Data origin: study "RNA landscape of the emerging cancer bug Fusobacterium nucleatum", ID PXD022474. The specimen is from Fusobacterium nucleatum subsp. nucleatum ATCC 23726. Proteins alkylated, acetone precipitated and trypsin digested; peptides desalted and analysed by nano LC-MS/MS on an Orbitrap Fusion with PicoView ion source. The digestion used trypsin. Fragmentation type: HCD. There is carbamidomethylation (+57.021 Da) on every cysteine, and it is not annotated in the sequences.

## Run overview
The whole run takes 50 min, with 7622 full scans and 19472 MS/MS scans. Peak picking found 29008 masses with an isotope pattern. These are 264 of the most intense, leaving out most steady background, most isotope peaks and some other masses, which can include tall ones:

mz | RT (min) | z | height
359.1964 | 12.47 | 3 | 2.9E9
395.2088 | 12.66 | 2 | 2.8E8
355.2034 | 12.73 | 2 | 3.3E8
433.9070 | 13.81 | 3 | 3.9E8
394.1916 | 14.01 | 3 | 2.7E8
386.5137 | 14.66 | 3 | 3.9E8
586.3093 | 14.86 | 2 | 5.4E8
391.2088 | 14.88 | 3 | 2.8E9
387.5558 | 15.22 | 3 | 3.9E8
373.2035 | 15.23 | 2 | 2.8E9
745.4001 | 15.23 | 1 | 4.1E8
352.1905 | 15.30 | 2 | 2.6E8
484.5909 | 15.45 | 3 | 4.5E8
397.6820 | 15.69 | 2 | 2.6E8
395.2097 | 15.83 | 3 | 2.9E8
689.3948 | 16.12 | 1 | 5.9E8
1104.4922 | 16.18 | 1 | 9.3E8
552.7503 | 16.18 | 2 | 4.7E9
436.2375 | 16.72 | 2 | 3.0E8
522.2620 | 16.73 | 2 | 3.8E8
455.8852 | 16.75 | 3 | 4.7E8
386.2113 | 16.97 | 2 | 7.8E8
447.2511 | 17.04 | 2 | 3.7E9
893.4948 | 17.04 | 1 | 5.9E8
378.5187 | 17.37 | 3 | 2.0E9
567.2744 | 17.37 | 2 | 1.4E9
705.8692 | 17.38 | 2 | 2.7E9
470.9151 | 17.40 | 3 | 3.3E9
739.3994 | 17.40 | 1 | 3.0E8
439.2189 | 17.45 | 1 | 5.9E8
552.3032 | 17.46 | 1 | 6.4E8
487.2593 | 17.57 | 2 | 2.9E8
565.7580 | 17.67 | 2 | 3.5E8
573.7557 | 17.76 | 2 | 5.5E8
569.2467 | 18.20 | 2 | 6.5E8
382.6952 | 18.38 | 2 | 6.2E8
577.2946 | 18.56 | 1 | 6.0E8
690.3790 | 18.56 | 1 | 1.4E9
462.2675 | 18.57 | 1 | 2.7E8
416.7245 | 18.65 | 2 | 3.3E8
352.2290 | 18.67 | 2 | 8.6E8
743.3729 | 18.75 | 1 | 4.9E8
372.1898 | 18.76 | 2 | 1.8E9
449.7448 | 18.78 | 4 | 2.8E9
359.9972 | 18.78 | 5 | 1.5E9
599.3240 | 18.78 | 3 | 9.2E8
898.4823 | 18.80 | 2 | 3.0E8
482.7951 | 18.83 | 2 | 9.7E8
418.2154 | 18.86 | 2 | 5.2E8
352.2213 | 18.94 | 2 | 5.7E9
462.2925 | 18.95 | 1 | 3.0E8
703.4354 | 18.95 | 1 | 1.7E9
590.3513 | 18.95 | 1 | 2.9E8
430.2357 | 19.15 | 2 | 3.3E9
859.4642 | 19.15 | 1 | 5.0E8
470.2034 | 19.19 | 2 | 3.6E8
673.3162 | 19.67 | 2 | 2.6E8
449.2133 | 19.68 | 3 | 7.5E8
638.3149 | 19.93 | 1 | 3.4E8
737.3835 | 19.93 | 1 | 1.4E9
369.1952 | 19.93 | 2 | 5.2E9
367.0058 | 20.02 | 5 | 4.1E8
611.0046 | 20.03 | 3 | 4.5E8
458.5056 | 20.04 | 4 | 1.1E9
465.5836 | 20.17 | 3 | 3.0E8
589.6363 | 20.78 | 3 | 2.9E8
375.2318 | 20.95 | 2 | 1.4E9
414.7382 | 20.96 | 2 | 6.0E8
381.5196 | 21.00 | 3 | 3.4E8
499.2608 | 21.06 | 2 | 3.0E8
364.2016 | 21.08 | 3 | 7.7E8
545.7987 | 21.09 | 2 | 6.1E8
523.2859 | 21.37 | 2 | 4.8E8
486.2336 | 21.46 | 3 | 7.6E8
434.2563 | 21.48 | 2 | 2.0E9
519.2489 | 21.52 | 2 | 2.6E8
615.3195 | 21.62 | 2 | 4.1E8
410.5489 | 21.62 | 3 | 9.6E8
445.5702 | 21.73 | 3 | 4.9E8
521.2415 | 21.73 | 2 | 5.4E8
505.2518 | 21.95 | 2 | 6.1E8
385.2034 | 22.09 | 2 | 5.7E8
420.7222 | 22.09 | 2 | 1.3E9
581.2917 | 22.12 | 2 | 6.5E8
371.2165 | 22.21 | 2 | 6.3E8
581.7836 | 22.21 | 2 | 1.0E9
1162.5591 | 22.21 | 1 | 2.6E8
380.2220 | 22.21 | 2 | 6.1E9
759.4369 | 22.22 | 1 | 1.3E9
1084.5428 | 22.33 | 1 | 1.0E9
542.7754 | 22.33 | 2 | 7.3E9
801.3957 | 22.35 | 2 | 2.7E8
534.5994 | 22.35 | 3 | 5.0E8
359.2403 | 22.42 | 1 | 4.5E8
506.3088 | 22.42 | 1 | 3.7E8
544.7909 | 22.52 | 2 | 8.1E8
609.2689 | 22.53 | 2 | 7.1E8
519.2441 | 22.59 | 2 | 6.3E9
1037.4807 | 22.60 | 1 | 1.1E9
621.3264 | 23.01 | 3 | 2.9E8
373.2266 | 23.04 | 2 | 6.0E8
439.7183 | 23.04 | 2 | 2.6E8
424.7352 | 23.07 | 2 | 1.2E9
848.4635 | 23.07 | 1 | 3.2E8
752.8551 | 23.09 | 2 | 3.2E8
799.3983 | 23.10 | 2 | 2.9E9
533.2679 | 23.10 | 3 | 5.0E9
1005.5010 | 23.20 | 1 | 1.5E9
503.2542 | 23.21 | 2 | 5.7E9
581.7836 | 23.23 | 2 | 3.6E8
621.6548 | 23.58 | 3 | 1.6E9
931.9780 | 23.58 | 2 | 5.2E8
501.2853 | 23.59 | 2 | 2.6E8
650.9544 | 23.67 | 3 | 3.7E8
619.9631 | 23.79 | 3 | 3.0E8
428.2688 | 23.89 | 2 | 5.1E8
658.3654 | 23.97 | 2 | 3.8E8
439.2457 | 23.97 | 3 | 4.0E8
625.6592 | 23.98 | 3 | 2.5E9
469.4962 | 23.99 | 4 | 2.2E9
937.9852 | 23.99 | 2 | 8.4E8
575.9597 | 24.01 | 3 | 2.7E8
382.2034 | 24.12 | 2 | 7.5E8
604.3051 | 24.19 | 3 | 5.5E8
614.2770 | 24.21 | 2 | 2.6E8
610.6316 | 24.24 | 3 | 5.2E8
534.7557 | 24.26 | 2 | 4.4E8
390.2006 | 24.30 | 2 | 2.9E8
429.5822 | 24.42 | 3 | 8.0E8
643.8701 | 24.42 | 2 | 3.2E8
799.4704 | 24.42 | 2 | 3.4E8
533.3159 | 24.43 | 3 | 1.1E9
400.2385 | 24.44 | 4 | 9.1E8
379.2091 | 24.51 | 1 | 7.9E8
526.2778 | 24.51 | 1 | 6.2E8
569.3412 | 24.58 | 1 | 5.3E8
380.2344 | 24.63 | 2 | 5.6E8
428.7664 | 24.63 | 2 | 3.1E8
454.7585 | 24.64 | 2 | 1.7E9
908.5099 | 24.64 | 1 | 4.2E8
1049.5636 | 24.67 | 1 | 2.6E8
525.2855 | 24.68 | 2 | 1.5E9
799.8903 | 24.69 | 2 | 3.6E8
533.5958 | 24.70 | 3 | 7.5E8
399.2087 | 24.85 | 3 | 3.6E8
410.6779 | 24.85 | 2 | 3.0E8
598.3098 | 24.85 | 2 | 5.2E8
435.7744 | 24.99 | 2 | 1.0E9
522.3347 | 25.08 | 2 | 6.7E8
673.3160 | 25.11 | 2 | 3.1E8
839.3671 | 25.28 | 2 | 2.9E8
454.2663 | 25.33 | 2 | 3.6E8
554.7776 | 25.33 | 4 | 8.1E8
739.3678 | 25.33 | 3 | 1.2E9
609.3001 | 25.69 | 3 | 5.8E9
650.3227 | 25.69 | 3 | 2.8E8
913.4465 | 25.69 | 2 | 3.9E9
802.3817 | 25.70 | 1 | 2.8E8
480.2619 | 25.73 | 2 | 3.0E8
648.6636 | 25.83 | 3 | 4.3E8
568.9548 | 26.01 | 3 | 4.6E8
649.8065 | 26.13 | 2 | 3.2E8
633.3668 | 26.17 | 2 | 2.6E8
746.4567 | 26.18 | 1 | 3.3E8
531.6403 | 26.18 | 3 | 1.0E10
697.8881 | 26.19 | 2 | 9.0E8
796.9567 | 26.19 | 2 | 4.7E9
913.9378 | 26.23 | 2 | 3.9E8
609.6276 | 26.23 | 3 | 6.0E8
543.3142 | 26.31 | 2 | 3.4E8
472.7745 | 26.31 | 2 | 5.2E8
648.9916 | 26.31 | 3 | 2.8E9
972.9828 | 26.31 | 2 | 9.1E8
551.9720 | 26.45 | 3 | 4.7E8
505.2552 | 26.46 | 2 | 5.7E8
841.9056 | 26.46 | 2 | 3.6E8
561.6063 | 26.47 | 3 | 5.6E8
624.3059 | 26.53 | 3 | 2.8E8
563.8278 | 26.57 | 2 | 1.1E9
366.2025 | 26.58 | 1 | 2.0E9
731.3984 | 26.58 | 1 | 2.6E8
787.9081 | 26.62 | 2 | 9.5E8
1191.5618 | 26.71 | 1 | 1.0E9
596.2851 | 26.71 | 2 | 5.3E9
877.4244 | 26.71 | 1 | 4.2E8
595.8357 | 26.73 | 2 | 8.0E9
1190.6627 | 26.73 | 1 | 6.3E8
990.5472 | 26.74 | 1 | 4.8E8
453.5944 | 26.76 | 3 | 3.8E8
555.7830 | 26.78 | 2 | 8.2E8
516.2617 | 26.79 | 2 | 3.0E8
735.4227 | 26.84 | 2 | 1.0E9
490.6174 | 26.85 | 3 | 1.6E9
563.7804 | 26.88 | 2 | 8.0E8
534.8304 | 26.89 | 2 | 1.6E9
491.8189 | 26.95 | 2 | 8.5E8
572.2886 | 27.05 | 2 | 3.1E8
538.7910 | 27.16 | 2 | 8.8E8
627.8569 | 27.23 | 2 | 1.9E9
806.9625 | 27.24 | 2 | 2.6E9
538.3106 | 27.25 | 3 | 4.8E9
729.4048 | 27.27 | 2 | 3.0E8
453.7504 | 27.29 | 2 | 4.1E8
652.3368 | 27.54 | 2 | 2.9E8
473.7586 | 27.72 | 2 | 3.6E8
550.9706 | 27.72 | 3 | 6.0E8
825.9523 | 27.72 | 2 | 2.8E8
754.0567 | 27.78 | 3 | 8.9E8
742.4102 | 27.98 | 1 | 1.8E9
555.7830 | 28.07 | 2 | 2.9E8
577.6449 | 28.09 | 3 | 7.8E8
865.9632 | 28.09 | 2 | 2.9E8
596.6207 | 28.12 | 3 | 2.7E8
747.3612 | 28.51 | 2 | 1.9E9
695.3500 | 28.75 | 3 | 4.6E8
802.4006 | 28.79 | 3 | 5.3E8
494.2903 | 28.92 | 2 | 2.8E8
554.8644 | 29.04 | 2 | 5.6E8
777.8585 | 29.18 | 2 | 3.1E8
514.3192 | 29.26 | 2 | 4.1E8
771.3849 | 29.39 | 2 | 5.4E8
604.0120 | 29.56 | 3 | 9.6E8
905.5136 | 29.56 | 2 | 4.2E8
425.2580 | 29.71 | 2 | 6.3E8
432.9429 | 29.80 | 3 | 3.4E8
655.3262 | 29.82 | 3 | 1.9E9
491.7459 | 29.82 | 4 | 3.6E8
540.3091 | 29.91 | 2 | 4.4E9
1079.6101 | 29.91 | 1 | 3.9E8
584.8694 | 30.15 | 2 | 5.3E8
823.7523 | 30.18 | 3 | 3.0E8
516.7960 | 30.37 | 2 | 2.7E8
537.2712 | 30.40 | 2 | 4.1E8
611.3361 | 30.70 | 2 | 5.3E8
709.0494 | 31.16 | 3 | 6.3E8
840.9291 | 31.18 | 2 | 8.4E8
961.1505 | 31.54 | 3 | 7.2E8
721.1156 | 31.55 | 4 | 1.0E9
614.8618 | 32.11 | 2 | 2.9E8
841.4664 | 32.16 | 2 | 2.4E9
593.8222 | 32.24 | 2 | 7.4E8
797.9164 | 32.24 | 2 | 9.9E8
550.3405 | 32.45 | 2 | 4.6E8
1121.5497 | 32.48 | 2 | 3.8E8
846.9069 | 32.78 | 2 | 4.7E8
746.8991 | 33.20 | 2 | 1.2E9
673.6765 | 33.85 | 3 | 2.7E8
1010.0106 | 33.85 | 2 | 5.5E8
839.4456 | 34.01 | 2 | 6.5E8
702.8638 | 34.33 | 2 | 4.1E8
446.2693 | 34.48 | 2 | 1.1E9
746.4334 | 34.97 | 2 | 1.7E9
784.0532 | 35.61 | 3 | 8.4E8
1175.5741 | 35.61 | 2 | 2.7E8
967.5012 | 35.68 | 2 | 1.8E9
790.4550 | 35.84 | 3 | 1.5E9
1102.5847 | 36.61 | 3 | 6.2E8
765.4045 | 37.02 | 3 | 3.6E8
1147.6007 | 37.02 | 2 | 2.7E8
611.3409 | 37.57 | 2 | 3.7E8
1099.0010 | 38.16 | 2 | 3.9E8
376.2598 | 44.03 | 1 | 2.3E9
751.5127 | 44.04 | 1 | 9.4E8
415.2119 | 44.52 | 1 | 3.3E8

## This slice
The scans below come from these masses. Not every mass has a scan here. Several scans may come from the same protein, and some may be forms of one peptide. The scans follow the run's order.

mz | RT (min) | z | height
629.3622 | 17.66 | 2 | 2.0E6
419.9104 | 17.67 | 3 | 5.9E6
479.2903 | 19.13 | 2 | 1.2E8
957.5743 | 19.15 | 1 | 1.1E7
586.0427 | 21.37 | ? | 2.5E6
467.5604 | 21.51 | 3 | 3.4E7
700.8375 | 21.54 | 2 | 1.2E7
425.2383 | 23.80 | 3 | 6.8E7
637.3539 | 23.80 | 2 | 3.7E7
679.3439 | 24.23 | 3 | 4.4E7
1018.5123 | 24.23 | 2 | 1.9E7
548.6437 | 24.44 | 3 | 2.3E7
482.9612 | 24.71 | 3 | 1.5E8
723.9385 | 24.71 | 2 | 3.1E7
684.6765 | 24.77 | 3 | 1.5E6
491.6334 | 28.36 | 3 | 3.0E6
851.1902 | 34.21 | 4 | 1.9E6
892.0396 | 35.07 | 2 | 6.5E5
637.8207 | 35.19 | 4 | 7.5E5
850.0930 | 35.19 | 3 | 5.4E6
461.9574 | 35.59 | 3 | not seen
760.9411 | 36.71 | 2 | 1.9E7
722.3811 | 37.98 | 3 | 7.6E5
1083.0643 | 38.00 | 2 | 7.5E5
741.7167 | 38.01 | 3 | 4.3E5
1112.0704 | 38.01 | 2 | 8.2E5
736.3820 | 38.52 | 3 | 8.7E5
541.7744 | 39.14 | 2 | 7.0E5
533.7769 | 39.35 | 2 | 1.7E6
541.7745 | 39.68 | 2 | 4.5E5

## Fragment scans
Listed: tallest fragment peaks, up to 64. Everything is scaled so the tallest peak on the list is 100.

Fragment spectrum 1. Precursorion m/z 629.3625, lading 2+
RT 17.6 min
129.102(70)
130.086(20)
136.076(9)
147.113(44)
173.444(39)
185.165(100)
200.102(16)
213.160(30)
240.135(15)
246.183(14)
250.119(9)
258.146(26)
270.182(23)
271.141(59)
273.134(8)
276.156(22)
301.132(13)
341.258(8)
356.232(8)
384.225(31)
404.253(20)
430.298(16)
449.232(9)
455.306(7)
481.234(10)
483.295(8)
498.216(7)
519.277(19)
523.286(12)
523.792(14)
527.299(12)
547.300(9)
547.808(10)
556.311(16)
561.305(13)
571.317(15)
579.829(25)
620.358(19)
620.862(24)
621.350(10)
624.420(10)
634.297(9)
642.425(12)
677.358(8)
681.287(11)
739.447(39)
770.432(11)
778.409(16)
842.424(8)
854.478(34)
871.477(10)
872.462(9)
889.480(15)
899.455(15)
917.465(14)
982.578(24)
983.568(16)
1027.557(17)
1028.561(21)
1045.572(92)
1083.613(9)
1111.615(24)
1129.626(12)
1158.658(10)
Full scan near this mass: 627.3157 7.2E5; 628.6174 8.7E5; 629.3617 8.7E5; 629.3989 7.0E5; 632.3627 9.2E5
Possible peptides:
#1 VIGVVRN(+0.98)DKEK, high
Annotation:
- 185.165: a(2)+
- 1045.572: y(9)+
- 129.102: y(1)-H2O+
- 147.113: y(1)+
- 739.447: b(7)+
- 854.478: b(8)+
- 213.160: b(2)+
- 258.146: y(2)-H2O+
- 579.829: y(10)++
- 982.578: b(9)+
- 620.862: precursor-H2O++ isotope
- 1111.615: b(10)+
- 270.182: b(3)+
- 276.156: y(2)+
- 1028.561: y(9)-H2O+ isotope
- 130.086: y(1)-NH3+
- 404.253: y(3)+
- 620.358: precursor-H2O++
- 519.277: y(4)+
- 1027.557: y(9)-H2O+
- 556.311: b(10)++
- 571.317: y(10)-NH3++
- 889.480: y(7)+
- 523.792: y(9)++ isotope
- 523.286: y(9)++
- 1158.658: y(10)+
- 871.477: y(7)-H2O+
- 624.420: b(6)+
- 872.462: y(7)-NH3+
- 547.300: b(10)-H2O++
- 634.297: y(5)+
- 1083.613: a(10)+

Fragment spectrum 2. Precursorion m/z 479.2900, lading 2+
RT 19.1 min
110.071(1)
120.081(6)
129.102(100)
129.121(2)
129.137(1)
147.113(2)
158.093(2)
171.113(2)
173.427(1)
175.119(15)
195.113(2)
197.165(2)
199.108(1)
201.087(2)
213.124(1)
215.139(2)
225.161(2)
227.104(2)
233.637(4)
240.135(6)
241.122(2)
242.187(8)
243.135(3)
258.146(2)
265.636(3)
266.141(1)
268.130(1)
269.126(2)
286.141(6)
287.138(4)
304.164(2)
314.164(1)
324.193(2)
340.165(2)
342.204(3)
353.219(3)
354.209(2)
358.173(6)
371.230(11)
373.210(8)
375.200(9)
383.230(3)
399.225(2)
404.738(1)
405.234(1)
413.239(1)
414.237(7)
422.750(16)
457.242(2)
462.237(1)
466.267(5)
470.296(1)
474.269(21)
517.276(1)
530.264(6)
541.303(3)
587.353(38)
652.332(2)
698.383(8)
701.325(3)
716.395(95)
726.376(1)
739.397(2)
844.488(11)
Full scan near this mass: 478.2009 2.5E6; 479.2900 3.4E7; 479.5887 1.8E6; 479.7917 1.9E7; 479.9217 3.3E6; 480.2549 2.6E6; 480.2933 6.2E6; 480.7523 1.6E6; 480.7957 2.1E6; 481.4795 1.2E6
Possible peptides:
#1 IKEIVAER, high
Annotation:
- 716.395: y(6)+
- 587.353: y(5)+
- 474.269: y(4)+
- 422.750: y(7)++
- 175.119: y(1)+
- 371.230: b(3)+
- 844.488: y(7)+
- 375.200: y(3)+
- 242.187: b(2)+
- 698.383: y(6)-H2O+
- 414.237: y(7)-NH3++
- 358.173: y(3)-NH3+
- 240.135: KE-H2O internal
- 287.138: y(2)-NH3+
- 243.135: EI internal
- 383.230: b(7)-H2O++
- 353.219: b(3)-H2O+
- 342.204: EIV internal
- 225.161: b(2)-NH3+
- 258.146: KE internal
- 457.242: y(4)-NH3+
- 201.087: AE internal
- 215.139: EI-CO internal
- 304.164: y(2)+
- 158.093: y(1)-NH3+
- 324.193: EIV-H2O internal
- 171.113: VA internal
- 470.296: KEIV internal
- 413.239: EIVA internal

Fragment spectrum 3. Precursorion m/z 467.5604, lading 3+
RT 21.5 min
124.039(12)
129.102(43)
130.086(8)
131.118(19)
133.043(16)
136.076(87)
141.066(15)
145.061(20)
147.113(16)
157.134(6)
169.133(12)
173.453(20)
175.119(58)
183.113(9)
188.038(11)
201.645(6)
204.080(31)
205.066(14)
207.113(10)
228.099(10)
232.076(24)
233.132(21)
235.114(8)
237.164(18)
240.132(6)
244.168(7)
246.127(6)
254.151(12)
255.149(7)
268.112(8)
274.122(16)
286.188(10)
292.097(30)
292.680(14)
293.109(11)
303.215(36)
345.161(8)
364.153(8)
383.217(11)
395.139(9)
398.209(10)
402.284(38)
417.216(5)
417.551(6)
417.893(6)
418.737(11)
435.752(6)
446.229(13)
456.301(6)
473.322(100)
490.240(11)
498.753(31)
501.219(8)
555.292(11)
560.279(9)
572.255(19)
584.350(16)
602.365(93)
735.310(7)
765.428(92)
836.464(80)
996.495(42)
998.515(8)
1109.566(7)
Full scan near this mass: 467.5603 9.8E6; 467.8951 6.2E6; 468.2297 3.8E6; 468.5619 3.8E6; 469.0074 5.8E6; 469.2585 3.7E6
Possible peptides:
#1 SGM(+15.99)LCAYEAVKR, high
Annotation:
- 473.322: y(4)+
- 602.365: y(5)+
- 765.428: y(6)+
- 136.076: imm(Y)
- 836.464: y(7)+
- 175.119: y(1)+
- 996.495: y(8)+
- 402.284: y(3)+
- 303.215: y(2)+
- 204.080: CA-CO internal
- 498.753: y(8)++
- 292.097: b(3)+
- 232.076: CA internal
- 145.061: b(2)+
- 572.255: b(6)-CH4SO+
- 237.164: y(4)++
- 584.350: y(5)-H2O+
- 274.122: LC internal
- 133.043: imm(C(cam))
- 205.066: GM(+15.99) internal
- 292.680: y(5)-H2O++
- 446.229: precursor-CH4SO+++
- 555.292: y(9)++
- 418.737: y(7)++
- 383.217: y(6)++
- 490.240: y(8)-NH3++
- 286.188: y(2)-NH3+
- 228.099: b(3)-CH4SO+
- 395.139: CAY internal
- 345.161: LCA internal
- 364.153: AYE internal
- 1109.566: y(9)+
- 735.310: b(7)-CH4SO+
- 246.127: LC-CO internal
- 456.301: y(4)-NH3+
- 201.645: y(3)++

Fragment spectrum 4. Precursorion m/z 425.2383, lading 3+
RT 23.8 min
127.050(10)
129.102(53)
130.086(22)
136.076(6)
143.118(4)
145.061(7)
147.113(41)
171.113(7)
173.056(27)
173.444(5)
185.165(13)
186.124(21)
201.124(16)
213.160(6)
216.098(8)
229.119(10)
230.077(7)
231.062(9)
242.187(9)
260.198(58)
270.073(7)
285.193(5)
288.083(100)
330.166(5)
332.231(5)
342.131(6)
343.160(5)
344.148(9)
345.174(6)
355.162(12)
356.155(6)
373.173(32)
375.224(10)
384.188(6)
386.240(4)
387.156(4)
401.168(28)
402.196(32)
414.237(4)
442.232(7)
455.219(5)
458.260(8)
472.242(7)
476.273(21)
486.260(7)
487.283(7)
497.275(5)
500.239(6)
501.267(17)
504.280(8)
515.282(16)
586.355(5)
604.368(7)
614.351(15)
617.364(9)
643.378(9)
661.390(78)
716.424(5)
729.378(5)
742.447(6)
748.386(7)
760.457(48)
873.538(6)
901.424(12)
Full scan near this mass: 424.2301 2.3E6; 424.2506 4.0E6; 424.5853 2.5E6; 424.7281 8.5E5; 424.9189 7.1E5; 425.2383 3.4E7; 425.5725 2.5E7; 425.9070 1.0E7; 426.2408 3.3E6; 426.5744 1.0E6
Possible peptides:
#1 IGDDLVGKTDLK, high
Annotation:
- 288.083: GDD internal
- 661.390: y(6)+
- 260.198: y(2)+
- 129.102: y(1)-H2O+
- 760.457: y(7)+
- 147.113: y(1)+
- 402.196: GKTD internal
- 373.173: a(4)+
- 401.168: b(4)+
- 130.086: y(1)-NH3+
- 476.273: y(4)+
- 375.224: y(3)+
- 344.148: DDL internal
- 242.187: y(2)-H2O+
- 643.378: y(6)-H2O+
- 458.260: y(4)-H2O+
- 171.113: b(2)+
- 604.368: y(5)+
- 873.538: y(8)+
- 742.447: y(7)-H2O+
- 586.355: y(5)-H2O+
- 330.166: TDL internal
- 285.193: VGK internal
- 386.240: VGKT internal
- 143.118: a(2)+
Probable second peptide in the scan: IVDNIVIGDGKK (3+), giving b(2)+ 213.160, y(3)+ 332.231, b(4)+ 442.232, y(5)+ 504.280, y(6)+ 617.364

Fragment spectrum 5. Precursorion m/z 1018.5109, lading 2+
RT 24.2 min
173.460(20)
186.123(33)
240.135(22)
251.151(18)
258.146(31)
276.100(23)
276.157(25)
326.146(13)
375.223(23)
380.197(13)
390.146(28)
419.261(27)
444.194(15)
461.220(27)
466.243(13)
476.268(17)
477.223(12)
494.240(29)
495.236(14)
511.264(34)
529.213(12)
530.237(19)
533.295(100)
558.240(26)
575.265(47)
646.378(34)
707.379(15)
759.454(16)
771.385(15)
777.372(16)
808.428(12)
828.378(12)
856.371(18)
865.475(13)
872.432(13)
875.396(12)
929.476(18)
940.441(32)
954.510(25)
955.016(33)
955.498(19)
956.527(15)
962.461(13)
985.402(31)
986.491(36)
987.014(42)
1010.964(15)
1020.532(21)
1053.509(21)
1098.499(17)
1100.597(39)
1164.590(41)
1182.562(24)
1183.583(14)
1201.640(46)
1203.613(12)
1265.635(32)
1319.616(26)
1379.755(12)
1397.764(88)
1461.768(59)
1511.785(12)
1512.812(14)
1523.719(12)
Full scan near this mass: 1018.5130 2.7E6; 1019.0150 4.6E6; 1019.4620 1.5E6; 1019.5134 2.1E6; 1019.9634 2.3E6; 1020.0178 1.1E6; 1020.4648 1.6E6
Possible peptides:
#1 GKM(+15.99)QNPVTGSGGM(+15.99)LIGTVEK, high
Annotation:
- 533.295: y(5)+
- 1397.764: y(15)-CH4SO+
- 1461.768: y(15)+
- 575.265: b(5)+
- 1201.640: y(13)-CH4SO+
- 1164.590: y(12)+
- 1100.597: y(12)-CH4SO+
- 646.378: y(6)+
- 511.264: b(5)-CH4SO+
- 186.123: b(2)+
- 1265.635: y(13)+
- 258.146: y(2)-H2O+
- 390.146: M(+15.99)QN internal
- 461.220: b(4)+
- 558.240: b(5)-NH3+
- 276.157: y(2)+
- 375.223: y(3)+
- 1020.532: y(10)+
- 476.268: y(4)+
- 759.454: y(7)+
- 771.385: b(7)+
- 444.194: b(4)-NH3+
- 872.432: b(8)+
- 808.428: b(8)-CH4SO+

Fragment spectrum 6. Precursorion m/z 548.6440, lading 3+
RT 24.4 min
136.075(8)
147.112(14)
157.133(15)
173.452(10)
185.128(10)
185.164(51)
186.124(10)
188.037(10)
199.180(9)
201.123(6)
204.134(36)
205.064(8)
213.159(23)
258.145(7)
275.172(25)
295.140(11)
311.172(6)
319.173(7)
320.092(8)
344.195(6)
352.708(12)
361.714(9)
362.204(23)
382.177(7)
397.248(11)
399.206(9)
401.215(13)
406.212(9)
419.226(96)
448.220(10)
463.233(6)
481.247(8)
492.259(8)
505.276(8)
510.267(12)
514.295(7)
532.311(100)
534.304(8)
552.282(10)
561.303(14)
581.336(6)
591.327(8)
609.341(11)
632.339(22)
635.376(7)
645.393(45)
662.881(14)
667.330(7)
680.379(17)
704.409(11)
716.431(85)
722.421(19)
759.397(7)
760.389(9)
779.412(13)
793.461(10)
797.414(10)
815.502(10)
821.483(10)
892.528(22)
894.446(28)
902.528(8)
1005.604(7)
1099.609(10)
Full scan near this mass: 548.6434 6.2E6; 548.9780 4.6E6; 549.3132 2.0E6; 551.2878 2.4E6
Possible peptides:
#1 LVKP(+15.99)CQSVAILGSAGK, very low
Annotation:
- 532.311: y(6)+
- 419.226: y(5)+
- 716.431: y(8)+
- 185.164: a(2)+
- 645.393: y(7)+
- 204.134: y(2)+
- 275.172: y(3)+
- 213.159: b(2)+
- 362.204: y(4)+
- 157.133: AI-CO internal
- 147.112: y(1)+
- 401.215: y(5)-H2O+
- 186.124: y(2)-H2O+
- 815.502: y(9)+
- 185.128: AI internal
- 406.212: b(7)-H2O++
- 902.528: y(10)+
- 258.145: y(3)-NH3+
- 514.295: y(6)-H2O+
- 344.195: y(4)-H2O+

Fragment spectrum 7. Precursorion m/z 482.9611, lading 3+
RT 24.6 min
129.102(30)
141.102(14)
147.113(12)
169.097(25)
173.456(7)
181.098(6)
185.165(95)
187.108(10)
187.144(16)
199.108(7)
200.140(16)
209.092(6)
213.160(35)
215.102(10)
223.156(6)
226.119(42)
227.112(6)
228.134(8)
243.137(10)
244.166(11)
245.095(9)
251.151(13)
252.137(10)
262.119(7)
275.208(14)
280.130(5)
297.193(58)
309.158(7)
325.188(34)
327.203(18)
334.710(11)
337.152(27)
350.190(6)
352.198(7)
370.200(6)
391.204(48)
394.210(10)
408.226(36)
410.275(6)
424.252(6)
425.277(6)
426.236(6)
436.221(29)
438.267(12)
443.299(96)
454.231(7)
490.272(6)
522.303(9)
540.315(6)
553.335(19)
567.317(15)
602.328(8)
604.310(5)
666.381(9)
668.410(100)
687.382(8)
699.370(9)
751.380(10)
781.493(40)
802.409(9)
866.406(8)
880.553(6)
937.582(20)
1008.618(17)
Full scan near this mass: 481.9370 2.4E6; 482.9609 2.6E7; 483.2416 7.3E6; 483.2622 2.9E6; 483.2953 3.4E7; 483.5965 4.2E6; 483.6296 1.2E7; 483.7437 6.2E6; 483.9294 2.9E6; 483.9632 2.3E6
Possible peptides:
#1 VIEPAGVLPQPAKK, high
Annotation:
- 668.410: y(6)+
- 443.299: y(4)+
- 185.165: a(2)+
- 297.193: PAK internal
- 226.119: PQ internal
- 781.493: y(7)+
- 213.160: b(2)+
- 325.188: PAGV internal
- 129.102: y(1)-H2O+
- 169.097: PA internal
- 937.582: y(9)+
- 553.335: y(11)++
- 1008.618: y(10)+
- 200.140: AK internal
- 567.317: b(6)+
- 141.102: PA-CO internal
- 275.208: y(2)+
- 147.113: y(1)+
- 334.710: y(6)++
- 394.210: PQPA internal
- 666.381: b(7)+
- 522.303: PQPAK internal
- 228.134: AGV internal
- 880.553: y(8)+
Probable second peptide in the scan: VDFNVPM(+15.99)K (2+), giving b(2)+ 215.102, y(3)+ 391.204, y(4)+ 490.272, y(5)+ 604.310, y(6)+ 751.380, y(7)+ 866.406

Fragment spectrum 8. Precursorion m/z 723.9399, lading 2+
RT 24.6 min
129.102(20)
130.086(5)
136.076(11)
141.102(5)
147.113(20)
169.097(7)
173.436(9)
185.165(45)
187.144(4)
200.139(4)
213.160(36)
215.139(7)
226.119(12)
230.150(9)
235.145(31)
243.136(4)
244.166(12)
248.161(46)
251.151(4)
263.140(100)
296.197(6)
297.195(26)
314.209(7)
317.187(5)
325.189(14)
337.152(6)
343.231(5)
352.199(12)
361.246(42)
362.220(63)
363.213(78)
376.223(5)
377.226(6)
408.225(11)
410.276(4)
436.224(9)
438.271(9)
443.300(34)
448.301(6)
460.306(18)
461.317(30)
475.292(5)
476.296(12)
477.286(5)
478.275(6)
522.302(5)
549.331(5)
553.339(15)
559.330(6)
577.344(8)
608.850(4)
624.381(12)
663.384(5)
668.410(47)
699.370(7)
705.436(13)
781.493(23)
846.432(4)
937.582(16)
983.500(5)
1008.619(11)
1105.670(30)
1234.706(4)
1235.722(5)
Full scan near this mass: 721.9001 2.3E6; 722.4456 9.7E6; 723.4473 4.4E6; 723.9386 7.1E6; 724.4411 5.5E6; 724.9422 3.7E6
The same neutral mass as scan 7, in a different charge state and at about the same time. The peaks in common include scan 7's b(2)+, y(1)+, y(4)+, y(6)+, y(7)+, y(9)+, y(10)+ and y(11)++.
Possible peptides:
#1 VIEPAGVLPQPAKK, high
Annotation:
- 668.410: y(6)+
- 185.165: a(2)+
- 213.160: b(2)+
- 443.300: y(4)+
- 1105.670: y(11)+
- 297.195: PAK internal
- 781.493: y(7)+
- 147.113: y(1)+
- 129.102: y(1)-H2O+
- 937.582: y(9)+
- 553.339: y(11)++
- 325.189: PAGV internal
- 226.119: PAG internal
- 1008.619: y(10)+
- 438.271: VLPQ internal
- 314.209: a(3)+
- 522.302: PQPAK internal
- 130.086: y(1)-NH3+
- 608.850: y(12)-H2O++
- 1234.706: y(12)+

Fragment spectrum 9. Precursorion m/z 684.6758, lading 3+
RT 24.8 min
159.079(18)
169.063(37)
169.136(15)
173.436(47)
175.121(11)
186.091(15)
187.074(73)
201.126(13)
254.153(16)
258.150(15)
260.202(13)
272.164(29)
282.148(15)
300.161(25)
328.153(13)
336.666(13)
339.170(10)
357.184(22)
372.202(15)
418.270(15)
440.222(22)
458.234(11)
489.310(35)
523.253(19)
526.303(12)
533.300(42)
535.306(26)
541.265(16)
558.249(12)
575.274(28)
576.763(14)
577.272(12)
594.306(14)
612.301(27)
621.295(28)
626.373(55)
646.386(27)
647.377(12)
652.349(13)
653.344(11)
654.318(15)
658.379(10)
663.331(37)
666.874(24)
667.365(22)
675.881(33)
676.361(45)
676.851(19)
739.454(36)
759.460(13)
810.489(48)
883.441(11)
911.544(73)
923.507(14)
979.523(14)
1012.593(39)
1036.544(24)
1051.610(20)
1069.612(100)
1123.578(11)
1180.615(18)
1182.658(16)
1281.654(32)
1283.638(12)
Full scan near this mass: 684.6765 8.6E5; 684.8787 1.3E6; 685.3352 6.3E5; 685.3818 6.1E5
Possible peptides:
#1 GKM(+15.99)QNPVTGSGGM(+31.99)LIGTVEK, low
Annotation:
- 533.300: y(5)+
- 1281.654: y(13)+
- 575.274: b(5)+
- 646.386: y(6)+
- 1036.544: y(10)+
- 1180.615: y(12)+
- 258.150: y(2)-H2O+
- 654.318: b(6)-H2O+
- 979.523: y(9)+
- 759.460: y(7)+
- 328.153: b(6)-NH3++
- 336.666: b(6)++
- 1123.578: y(11)+

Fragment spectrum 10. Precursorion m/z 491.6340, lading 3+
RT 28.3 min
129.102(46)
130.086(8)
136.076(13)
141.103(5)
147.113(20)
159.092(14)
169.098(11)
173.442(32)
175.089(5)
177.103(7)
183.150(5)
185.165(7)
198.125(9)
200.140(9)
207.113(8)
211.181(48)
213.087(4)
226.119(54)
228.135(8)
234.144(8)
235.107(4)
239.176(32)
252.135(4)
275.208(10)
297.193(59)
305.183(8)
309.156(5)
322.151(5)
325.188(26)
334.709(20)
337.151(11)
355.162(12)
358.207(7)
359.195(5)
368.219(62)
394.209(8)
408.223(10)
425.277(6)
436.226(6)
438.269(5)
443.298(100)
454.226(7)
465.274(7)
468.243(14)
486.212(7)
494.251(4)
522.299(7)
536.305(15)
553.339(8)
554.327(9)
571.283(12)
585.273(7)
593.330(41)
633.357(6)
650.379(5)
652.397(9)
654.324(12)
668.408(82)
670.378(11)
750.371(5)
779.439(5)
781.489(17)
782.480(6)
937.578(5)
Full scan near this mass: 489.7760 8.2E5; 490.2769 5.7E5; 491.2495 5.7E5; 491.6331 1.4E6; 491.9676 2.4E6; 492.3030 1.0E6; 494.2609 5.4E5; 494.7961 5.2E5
Compared with scan 8, the neutral mass is about 26.01 Da heavier. The peaks in common include scan 8's y(1)+, y(4)+, y(6)+, y(7)+, y(9)+ and y(11)++. Shifted by that mass: scan 8's b(2)+ to 239.176.
Possible peptides:
#1 (+26.02)-VIEPAGVLPQPAKK, fairly high
Annotation:
- 443.298: y(4)+
- 668.408: y(6)+
- 368.219: b(3)+
- 297.193: PAK internal
- 226.119: PQ internal
- 211.181: a(2)+
- 129.102: y(1)-H2O+
- 593.330: b(6)+
- 239.176: b(2)+
- 325.188: PAGV internal
- 334.709: y(6)++
- 147.113: y(1)+
- 781.489: y(7)+
- 536.305: b(5)+
- 355.162: EPAG internal
- 169.098: PA internal
- 275.208: y(2)+
- 554.327: y(5)-NH3+
- 198.125: PQ-CO internal
- 200.140: AK internal
- 130.086: y(1)-NH3+
- 394.209: PQPA internal
- 553.339: y(11)++
- 228.135: AGV internal
- 465.274: b(4)+
- 438.269: VLPQ internal
- 937.578: y(9)+
- 141.103: PA-CO internal

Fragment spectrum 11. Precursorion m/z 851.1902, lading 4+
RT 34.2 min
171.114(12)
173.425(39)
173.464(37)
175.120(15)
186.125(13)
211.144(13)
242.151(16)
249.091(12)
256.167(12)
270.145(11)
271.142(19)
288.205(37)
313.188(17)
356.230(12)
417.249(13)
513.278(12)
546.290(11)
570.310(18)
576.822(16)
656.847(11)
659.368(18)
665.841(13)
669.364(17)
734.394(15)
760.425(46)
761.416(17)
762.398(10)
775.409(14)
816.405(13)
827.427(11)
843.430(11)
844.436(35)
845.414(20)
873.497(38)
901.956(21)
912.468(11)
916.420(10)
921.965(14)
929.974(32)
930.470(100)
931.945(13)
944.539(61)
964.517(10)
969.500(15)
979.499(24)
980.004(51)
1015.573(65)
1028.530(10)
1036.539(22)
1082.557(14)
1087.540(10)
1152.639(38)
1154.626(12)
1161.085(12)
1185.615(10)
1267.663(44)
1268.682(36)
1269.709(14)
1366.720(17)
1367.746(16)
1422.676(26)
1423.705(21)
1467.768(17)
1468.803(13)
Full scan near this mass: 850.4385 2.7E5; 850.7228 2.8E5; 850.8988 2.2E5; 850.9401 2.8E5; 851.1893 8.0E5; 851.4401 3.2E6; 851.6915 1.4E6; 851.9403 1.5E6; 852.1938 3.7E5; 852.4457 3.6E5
Possible peptides:
#1 AALGAEGVGKDITM(+15.99)IVGN(+0.98)GYTVDHAAITLEELR, high
Annotation:
- 930.470: y(17)++
- 1015.573: y(9)+
- 944.539: y(8)+
- 980.004: y(18)++
- 760.425: y(6)+
- 1267.663: y(11)+
- 1152.639: y(10)+
- 873.497: y(7)+
- 288.205: y(2)+
- 844.436: y(15)++
- 1036.539: y(19)++
- 901.956: y(16)++
- 659.368: y(5)+
- 1467.768: y(13)+
- 313.188: b(4)+
- 669.364: b(8)+
- 1366.720: y(12)+
- 242.151: ALG internal
- 576.822: y(10)++
- 969.500: b(11)+
- 734.394: y(13)++
- 175.120: y(1)+
- 921.965: y(17)-NH3++
- 417.249: y(3)+
- 665.841: b(14)++
- 186.125: GK internal
- 256.167: b(3)+
- 171.114: LG internal
- 249.091: TM(+15.99) internal
- 546.290: y(4)+

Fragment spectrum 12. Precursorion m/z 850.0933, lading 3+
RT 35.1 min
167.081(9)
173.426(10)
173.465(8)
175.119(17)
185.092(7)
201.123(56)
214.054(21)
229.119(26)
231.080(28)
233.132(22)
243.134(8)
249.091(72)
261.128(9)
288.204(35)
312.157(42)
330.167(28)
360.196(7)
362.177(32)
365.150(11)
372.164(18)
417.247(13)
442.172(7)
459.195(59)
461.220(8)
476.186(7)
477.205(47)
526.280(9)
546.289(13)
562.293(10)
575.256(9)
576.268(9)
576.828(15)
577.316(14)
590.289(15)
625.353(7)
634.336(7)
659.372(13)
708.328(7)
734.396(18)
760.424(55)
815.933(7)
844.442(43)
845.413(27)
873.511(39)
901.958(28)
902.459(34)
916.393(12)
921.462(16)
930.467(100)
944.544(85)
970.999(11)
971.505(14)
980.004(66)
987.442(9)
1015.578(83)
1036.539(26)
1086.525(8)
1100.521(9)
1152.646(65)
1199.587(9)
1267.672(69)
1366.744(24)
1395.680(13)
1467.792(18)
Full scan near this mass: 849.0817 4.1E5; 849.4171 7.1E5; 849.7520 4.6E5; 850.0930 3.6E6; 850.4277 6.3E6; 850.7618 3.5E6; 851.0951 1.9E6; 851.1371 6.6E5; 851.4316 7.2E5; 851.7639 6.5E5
Against scan 11, this peptide measures about 853.47 Da lighter. The peaks in common include that scan's y(12)+, y(13)+, y(13)++, y(15)++, y(16)++, y(17)++, y(18)++ and y(19)++.
Possible peptides:
#1 DITM(+15.99)IVGN(+0.98)GYTVDHAAITLEELR, high
Annotation:
- 930.467: y(17)++
- 944.544: y(8)+
- 1015.578: y(9)+
- 249.091: TM(+15.99) internal
- 1267.672: y(11)+
- 980.004: y(18)++
- 1152.646: y(10)+
- 459.195: b(4)-H2O+
- 201.123: a(2)+
- 760.424: y(6)+
- 477.205: b(4)+
- 844.442: y(15)++
- 312.157: b(3)-H2O+
- 873.511: y(7)+
- 288.204: y(2)+
- 902.459: y(16)++ isotope
- 362.177: ITM(+15.99) internal
- 901.958: y(16)++
- 330.167: b(3)+
- 231.080: TM(+15.99)-H2O internal
- 1036.539: y(19)++
- 229.119: b(2)+
- 1366.744: y(12)+
- 233.132: M(+15.99)I-CO internal
- 1467.792: y(13)+
- 734.396: y(13)++
- 175.119: y(1)+
- 921.462: y(17)-H2O++
- 590.289: b(5)+
- 576.828: y(10)++
- 971.505: y(18)-NH3++
- 659.372: y(5)+
- 417.247: y(3)+
- 546.289: y(4)+
- 970.999: y(18)-H2O++
- 562.293: a(5)+
- 261.128: M(+15.99)I internal
- 243.134: LE internal
- 815.933: y(14)++
- 634.336: y(11)++
- 360.196: M(+15.99)IV internal

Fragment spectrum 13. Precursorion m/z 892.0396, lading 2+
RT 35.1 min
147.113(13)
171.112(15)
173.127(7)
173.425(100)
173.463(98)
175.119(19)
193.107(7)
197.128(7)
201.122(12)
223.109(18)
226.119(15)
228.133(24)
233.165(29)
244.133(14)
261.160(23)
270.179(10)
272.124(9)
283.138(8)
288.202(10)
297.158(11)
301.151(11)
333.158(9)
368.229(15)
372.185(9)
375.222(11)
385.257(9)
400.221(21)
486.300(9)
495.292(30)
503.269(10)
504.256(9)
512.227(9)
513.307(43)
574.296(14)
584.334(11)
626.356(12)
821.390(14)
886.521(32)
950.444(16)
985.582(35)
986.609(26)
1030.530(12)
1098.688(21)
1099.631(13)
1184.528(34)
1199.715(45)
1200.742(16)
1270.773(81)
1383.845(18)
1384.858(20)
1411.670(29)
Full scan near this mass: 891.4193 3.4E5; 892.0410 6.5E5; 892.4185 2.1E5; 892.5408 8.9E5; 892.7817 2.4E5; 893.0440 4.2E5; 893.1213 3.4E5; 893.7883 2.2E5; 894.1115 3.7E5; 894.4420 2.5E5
Possible peptides:
#1 VGDKIATLVSLSLTPLR, high
Annotation:
- 1270.773: y(12)+
- 1199.715: y(11)+
- 513.307: b(5)+
- 886.521: y(8)+
- 495.292: b(5)-H2O+
- 400.221: b(4)+
- 1098.688: y(10)+
- 1384.858: y(13)+ isotope
- 175.119: y(1)+
- 1383.845: y(13)+
- 368.229: y(3)-NH3+
- 244.133: a(3)+
- 301.151: GDK internal
- 584.334: b(6)+
- 288.202: y(2)+
- 486.300: y(4)+
- 272.124: b(3)+
- 385.257: y(3)+

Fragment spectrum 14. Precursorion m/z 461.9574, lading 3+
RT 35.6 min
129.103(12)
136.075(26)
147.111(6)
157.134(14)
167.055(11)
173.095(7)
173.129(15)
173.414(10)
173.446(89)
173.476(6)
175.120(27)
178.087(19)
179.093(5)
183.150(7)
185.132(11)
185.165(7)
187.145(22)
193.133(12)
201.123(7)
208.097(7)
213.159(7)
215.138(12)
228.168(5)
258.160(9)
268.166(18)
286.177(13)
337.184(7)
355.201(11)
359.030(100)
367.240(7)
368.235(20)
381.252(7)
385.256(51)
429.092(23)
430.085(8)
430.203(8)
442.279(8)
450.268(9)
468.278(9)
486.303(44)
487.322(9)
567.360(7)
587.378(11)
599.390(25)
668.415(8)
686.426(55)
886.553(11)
Relative to scan 13, this peptide measures about 399.21 Da lighter. Shared peaks include that scan's y(1)+, y(3)+ and y(4)+.
Possible peptides:
#1 IATLVSLSLTPLR, high
Annotation:
- 686.426: y(6)+
- 385.256: y(3)+
- 486.303: y(4)+
- 175.120: y(1)+
- 599.390: y(5)+
- 368.235: y(3)-NH3+
- 268.166: b(3)-H2O+
- 157.134: a(2)+
- 286.177: b(3)+
- 193.133: y(3)++
- 886.553: y(8)+
- 668.415: y(6)-H2O+
- 567.360: b(6)-H2O+
- 381.252: b(4)-H2O+

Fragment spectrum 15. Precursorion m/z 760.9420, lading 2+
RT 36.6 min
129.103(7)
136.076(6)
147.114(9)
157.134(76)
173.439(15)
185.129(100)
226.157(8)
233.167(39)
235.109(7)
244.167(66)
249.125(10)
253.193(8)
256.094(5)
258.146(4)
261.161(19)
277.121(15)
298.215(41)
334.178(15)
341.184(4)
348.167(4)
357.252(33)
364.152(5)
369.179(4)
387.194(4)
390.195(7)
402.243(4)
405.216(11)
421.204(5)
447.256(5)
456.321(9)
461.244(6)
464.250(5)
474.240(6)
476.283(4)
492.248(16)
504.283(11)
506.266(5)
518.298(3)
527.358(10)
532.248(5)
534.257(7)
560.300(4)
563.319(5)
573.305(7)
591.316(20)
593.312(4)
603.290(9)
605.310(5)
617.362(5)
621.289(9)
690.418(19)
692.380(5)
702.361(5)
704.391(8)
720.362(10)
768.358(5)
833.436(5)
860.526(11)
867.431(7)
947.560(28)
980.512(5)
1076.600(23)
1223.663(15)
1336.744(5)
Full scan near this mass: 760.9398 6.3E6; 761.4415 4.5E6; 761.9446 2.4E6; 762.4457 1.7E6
Possible peptides:
#1 AILFESGIYAVLPK, high
Annotation:
- 185.129: b(2)+
- 157.134: a(2)+
- 244.167: y(2)+
- 298.215: b(3)+
- 233.167: LF-CO internal
- 357.252: y(3)+
- 947.560: y(9)+
- 1076.600: y(10)+
- 261.161: LF internal
- 690.418: y(6)+
- 334.178: GIY internal
- 1223.663: y(11)+
- 277.121: FE internal
- 860.526: y(8)+
- 405.216: GIYA internal
- 249.125: FE-CO internal
- 527.358: y(5)+
- 456.321: y(4)+
- 147.114: y(1)+
- 226.157: y(2)-H2O+
- 129.103: y(1)-H2O+
- 235.109: YA internal
- 136.076: imm(Y)
- 364.152: FES internal
- 258.146: SGI internal

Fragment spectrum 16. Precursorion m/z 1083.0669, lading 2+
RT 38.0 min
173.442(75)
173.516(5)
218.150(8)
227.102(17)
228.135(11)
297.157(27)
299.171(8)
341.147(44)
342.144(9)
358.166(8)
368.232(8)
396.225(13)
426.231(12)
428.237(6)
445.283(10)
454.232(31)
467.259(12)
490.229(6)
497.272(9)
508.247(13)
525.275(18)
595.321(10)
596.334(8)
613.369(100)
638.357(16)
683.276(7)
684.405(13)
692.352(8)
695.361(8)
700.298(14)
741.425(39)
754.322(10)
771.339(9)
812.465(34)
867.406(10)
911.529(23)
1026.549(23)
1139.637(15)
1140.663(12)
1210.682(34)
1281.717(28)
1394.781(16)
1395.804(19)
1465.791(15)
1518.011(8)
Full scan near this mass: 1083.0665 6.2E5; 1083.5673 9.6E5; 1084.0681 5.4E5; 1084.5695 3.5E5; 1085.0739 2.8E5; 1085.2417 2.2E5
Possible peptides:
#1 DMPENLALAALDVAGAPAQVAK, high
Annotation:
- 613.369: y(6)+
- 341.147: PEN internal
- 741.425: y(8)+
- 812.465: y(9)+
- 1210.682: y(13)+
- 454.232: PENL internal
- 1281.717: y(14)+
- 297.157: PAQ internal
- 1026.549: y(11)+
- 911.529: y(10)+
- 227.102: PE internal
- 1394.781: y(15)+
- 1139.637: y(12)+
- 700.298: b(6)+
- 684.405: y(7)+
- 396.225: PAQV internal
- 467.259: PAQVA internal
- 228.135: NL internal
- 445.283: y(4)+
- 867.406: b(8)-NH3+
- 771.339: b(7)+
- 299.171: NLA internal
- 596.334: y(6)-NH3+
- 218.150: y(2)+
- 683.276: b(6)-NH3+

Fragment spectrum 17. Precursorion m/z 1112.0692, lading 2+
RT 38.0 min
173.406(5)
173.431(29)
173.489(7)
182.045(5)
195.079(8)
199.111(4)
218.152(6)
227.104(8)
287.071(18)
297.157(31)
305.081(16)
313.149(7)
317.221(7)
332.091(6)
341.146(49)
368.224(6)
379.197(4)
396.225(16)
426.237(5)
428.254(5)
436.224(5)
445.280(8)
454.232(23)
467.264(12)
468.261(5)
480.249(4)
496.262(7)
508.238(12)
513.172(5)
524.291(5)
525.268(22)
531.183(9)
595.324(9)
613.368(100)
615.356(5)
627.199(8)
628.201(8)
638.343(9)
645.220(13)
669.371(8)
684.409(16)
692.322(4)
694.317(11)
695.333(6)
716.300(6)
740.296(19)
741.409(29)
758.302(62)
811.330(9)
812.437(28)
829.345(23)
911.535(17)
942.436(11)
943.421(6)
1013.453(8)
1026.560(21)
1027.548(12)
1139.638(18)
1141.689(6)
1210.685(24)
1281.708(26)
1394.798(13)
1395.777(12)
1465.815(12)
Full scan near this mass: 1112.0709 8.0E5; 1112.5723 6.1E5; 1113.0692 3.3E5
Relative to scan 16, the neutral mass is about 58.00 Da heavier. Shared peaks include that scan's y(6)+, y(7)+, y(10)+, y(11)+, y(12)+, y(13)+, y(14)+ and y(15)+. Shifted by that mass: that scan's b(6)+ to 758.302, b(7)+ to 829.345.
Possible peptides:
#1 (+42.01)-DM(+15.99)PENLALAALDVAGAPAQVAK, fairly high
Annotation:
- 613.368: y(6)+
- 758.302: b(6)+
- 341.146: PEN internal
- 297.157: PAQ internal
- 1281.708: y(14)+
- 1210.685: y(13)+
- 829.345: b(7)+
- 454.232: PENL internal
- 525.268: PENLA internal
- 1026.560: y(11)+
- 740.296: b(6)-H2O+
- 1139.638: y(12)+
- 287.071: b(2)-H2O+
- 911.535: y(10)+
- 684.409: y(7)+
- 396.225: PAQV internal
- 305.081: b(2)+
- 1394.798: y(15)+
- 645.220: b(5)+
- 467.264: PAQVA internal
- 1465.815: y(16)+
- 942.436: b(8)+
- 531.183: b(4)+
- 811.330: b(7)-H2O+
- 1013.453: b(9)+
- 628.201: b(5)-NH3+
- 445.280: y(4)+
- 227.104: PE internal
- 627.199: b(5)-H2O+
- 317.221: y(3)+
- 218.152: y(2)+
- 428.254: y(4)-NH3+
- 513.172: b(4)-H2O+
- 199.111: PE-CO internal

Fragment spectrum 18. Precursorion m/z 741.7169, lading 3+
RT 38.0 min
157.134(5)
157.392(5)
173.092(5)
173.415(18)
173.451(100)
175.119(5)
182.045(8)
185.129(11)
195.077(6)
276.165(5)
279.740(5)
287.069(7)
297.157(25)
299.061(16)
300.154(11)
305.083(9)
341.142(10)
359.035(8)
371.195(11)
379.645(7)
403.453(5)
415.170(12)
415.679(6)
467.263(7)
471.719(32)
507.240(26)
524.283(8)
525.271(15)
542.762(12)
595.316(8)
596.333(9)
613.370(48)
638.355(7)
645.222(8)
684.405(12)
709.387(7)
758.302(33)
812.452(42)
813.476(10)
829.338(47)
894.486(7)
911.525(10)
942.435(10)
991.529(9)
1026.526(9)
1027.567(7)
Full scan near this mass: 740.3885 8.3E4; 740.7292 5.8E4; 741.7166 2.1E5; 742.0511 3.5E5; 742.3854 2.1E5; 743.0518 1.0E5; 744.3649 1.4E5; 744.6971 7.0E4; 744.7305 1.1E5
Possible peptides:
#1 (+42.01)-DM(+15.99)PENLALAALDVAGAPAQVAK, very low
Annotation:
- 613.370: y(6)+
- 829.338: b(7)+
- 812.452: y(9)+
- 758.302: b(6)+
- 297.157: PAQ internal
- 525.271: PENLA internal
- 684.405: y(7)+
- 371.195: AALD internal
- 300.154: ALD internal
- 942.435: b(8)+
- 911.525: y(10)+
- 305.083: b(2)+
- 596.333: y(6)-NH3+
- 645.222: b(5)+
- 467.263: PAQVA internal
- 287.069: b(2)-H2O+
- 638.355: PENLAL internal

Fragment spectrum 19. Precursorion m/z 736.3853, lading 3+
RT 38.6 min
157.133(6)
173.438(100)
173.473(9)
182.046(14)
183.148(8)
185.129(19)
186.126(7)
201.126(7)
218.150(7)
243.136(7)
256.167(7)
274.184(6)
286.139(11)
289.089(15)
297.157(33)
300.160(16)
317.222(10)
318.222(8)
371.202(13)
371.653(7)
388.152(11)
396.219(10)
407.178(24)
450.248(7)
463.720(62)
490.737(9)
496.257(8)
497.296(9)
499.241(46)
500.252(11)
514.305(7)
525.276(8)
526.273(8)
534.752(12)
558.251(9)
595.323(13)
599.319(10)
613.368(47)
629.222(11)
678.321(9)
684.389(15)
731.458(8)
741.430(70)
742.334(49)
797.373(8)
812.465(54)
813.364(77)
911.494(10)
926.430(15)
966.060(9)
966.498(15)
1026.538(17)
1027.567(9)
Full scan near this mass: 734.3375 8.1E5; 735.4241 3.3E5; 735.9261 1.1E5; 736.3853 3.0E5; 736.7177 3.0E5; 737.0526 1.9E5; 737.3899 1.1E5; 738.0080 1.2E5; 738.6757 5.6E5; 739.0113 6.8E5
Possible peptides:
#1 (+26.02)-DM(+15.99)PENLALAALDVAGAPAQVAK, very low
Annotation:
- 741.430: y(8)+
- 812.465: y(9)+
- 613.368: y(6)+
- 297.157: PAQ internal
- 1026.538: y(11)+
- 926.430: b(8)+
- 289.089: b(2)+
- 629.222: b(5)+
- 286.139: DVA internal
- 317.222: y(3)+
- 911.494: y(19)++
- 218.150: y(2)+
- 201.126: y(2)-NH3+
- 256.167: ALA internal

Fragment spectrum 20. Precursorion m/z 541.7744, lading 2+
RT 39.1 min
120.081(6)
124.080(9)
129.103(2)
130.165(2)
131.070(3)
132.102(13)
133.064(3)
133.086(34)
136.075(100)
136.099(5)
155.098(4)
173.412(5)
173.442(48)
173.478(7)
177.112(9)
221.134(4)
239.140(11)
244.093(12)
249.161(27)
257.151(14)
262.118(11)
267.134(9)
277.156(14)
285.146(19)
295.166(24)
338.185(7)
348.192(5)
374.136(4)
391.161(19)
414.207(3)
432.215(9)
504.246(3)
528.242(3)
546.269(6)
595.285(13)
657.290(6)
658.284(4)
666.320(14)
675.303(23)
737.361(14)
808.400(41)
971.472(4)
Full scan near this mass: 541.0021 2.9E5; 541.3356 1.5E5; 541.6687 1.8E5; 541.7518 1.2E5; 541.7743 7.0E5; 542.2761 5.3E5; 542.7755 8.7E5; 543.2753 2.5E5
Possible peptides:
#1 (+42.01)-EIFNEIYL, low
#2 (+42.01)-EIFNELYL, low
These differ only by I and L, which have the same mass.
Annotation (best match):
- 136.075: imm(Y)
- 295.166: y(2)+
- 675.303: b(5)+
- 285.146: b(2)+
- 391.161: FNE internal
- 277.156: y(2)-H2O+
- 257.151: a(2)+
- 132.102: y(1)+
- 244.093: NE internal
- 262.118: FN internal
- 432.215: b(3)+
- 267.134: b(2)-H2O+
- 120.081: imm(F)
- 657.290: b(5)-H2O+
- 504.246: IFNE internal
- 414.207: b(3)-H2O+
- 528.242: b(4)-H2O+

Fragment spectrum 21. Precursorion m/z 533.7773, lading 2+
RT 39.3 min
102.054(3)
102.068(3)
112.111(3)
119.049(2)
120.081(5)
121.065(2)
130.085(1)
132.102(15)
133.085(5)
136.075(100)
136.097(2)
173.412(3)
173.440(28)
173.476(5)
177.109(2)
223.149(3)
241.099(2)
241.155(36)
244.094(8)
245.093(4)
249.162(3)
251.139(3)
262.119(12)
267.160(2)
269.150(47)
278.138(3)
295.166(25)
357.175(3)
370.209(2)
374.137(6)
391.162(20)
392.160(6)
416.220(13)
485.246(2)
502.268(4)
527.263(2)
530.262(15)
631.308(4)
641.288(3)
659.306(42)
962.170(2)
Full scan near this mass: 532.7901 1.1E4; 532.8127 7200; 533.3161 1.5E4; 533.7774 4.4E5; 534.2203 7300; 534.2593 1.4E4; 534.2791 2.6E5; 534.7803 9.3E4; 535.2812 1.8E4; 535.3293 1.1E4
Possible peptides:
#1 (+26.02)-EIFNEIYL, low
#2 (+26.02)-EIFNELYL, low
These differ only by I and L, which have the same mass.
Annotation (best match):
- 136.075: imm(Y)
- 269.150: b(2)+
- 659.306: b(5)+
- 241.155: a(2)+
- 295.166: y(2)+
- 391.162: FNE internal
- 530.262: b(4)+
- 132.102: y(1)+
- 416.220: b(3)+
- 262.119: FN internal
- 244.094: NE internal
- 120.081: imm(F)
- 631.308: a(5)+
- 502.268: a(4)+
- 357.175: NEI internal
- 251.139: b(2)-H2O+
- 102.054: imm(E)

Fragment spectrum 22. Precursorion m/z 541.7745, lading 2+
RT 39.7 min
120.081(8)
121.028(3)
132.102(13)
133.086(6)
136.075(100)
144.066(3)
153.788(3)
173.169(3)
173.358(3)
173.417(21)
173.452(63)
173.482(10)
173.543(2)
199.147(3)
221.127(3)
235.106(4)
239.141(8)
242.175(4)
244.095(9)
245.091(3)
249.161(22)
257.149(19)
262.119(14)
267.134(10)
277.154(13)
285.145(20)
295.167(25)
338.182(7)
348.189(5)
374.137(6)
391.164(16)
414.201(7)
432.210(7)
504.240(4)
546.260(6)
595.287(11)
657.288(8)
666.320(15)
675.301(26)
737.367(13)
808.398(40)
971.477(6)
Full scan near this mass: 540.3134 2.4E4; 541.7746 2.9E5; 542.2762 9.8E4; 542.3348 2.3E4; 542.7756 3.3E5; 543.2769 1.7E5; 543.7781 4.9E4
Possible peptides:
#1 (+42.01)-EIFNEIYL, low
#2 (+42.01)-EIFNELYL, low
These differ only by I and L, which have the same mass.
Annotation (best match):
- 136.075: imm(Y)
- 675.301: b(5)+
- 295.167: y(2)+
- 285.145: b(2)+
- 257.149: a(2)+
- 391.164: FNE internal
- 262.119: FN internal
- 277.154: y(2)-H2O+
- 132.102: y(1)+
- 267.134: b(2)-H2O+
- 244.095: NE internal
- 120.081: imm(F)
- 657.288: b(5)-H2O+
- 432.210: b(3)+
- 414.201: b(3)-H2O+
- 546.260: b(4)+
- 144.066: a(1)+

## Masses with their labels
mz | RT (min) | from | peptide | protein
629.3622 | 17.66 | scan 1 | VIGVVRN(+0.98)DKEK | kdd
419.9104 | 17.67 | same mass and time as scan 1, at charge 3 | VIGVVRN(+0.98)DKEK | kdd
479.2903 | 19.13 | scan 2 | IKEIVAER | kdd
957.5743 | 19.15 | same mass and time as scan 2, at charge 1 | IKEIVAER | kdd
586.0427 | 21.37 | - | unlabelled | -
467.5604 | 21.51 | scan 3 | SGM(+15.99)LCAYEAVKR | kdd
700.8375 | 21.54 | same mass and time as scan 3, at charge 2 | SGM(+15.99)LCAYEAVKR | kdd
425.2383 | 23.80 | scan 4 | IGDDLVGKTDLK | kdd
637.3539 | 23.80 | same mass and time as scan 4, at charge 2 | IGDDLVGKTDLK | kdd
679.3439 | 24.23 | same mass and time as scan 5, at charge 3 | GKM(+15.99)QNPVTGSGGM(+15.99)LIGTVEK | kdd
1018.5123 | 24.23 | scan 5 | GKM(+15.99)QNPVTGSGGM(+15.99)LIGTVEK | kdd
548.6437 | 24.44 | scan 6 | LVKP(+15.99)CQSVAILGSAGK (only a guess) | kdd, if the peptide is right
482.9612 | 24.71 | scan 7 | VIEPAGVLPQPAKK | kdd
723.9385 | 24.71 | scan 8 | VIEPAGVLPQPAKK | kdd
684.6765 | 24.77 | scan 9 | GKM(+15.99)QNPVTGSGGM(+31.99)LIGTVEK (only a guess) | kdd, if the peptide is right
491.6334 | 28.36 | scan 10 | (+26.02)-VIEPAGVLPQPAKK | kdd
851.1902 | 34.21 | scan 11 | AALGAEGVGKDITM(+15.99)IVGN(+0.98)GYTVDHAAITLEELR | kdd
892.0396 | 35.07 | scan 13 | VGDKIATLVSLSLTPLR | kdd
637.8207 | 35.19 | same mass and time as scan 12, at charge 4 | DITM(+15.99)IVGN(+0.98)GYTVDHAAITLEELR | kdd
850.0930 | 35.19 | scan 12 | DITM(+15.99)IVGN(+0.98)GYTVDHAAITLEELR | kdd
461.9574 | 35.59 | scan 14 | IATLVSLSLTPLR | kdd
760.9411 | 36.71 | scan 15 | AILFESGIYAVLPK | kdd
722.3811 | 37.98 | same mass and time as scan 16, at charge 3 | DMPENLALAALDVAGAPAQVAK | kdd
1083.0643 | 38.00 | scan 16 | DMPENLALAALDVAGAPAQVAK | kdd
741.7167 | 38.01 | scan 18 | (+42.01)-DM(+15.99)PENLALAALDVAGAPAQVAK (only a guess) | kdd, if the peptide is right
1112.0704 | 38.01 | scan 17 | (+42.01)-DM(+15.99)PENLALAALDVAGAPAQVAK | kdd
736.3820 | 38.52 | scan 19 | (+26.02)-DM(+15.99)PENLALAALDVAGAPAQVAK (only a guess) | kdd, if the peptide is right
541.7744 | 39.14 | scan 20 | (+42.01)-EIFNEIYL (I or L uncertain) | kdd
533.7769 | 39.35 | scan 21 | (+26.02)-EIFNEIYL (I or L uncertain) | kdd
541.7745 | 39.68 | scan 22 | (+42.01)-EIFNEIYL (I or L uncertain) | kdd

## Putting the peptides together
- Scans 1, 2, 3, 4, 5, 7, 8, 10, 11, 12, 13, 14, 15, 16, 17, 20, 21 and 22: 13 peptides of L-erythro-3,5-diaminohexanoate dehydrogenase (kdd, Q8RHX3). These scans cover residues 12-25, 69-125, 145-180, 197-208, 215-225, 299-331 and 338-345 of its 345 residues. Scans 6, 9, 18 and 19 may belong here too.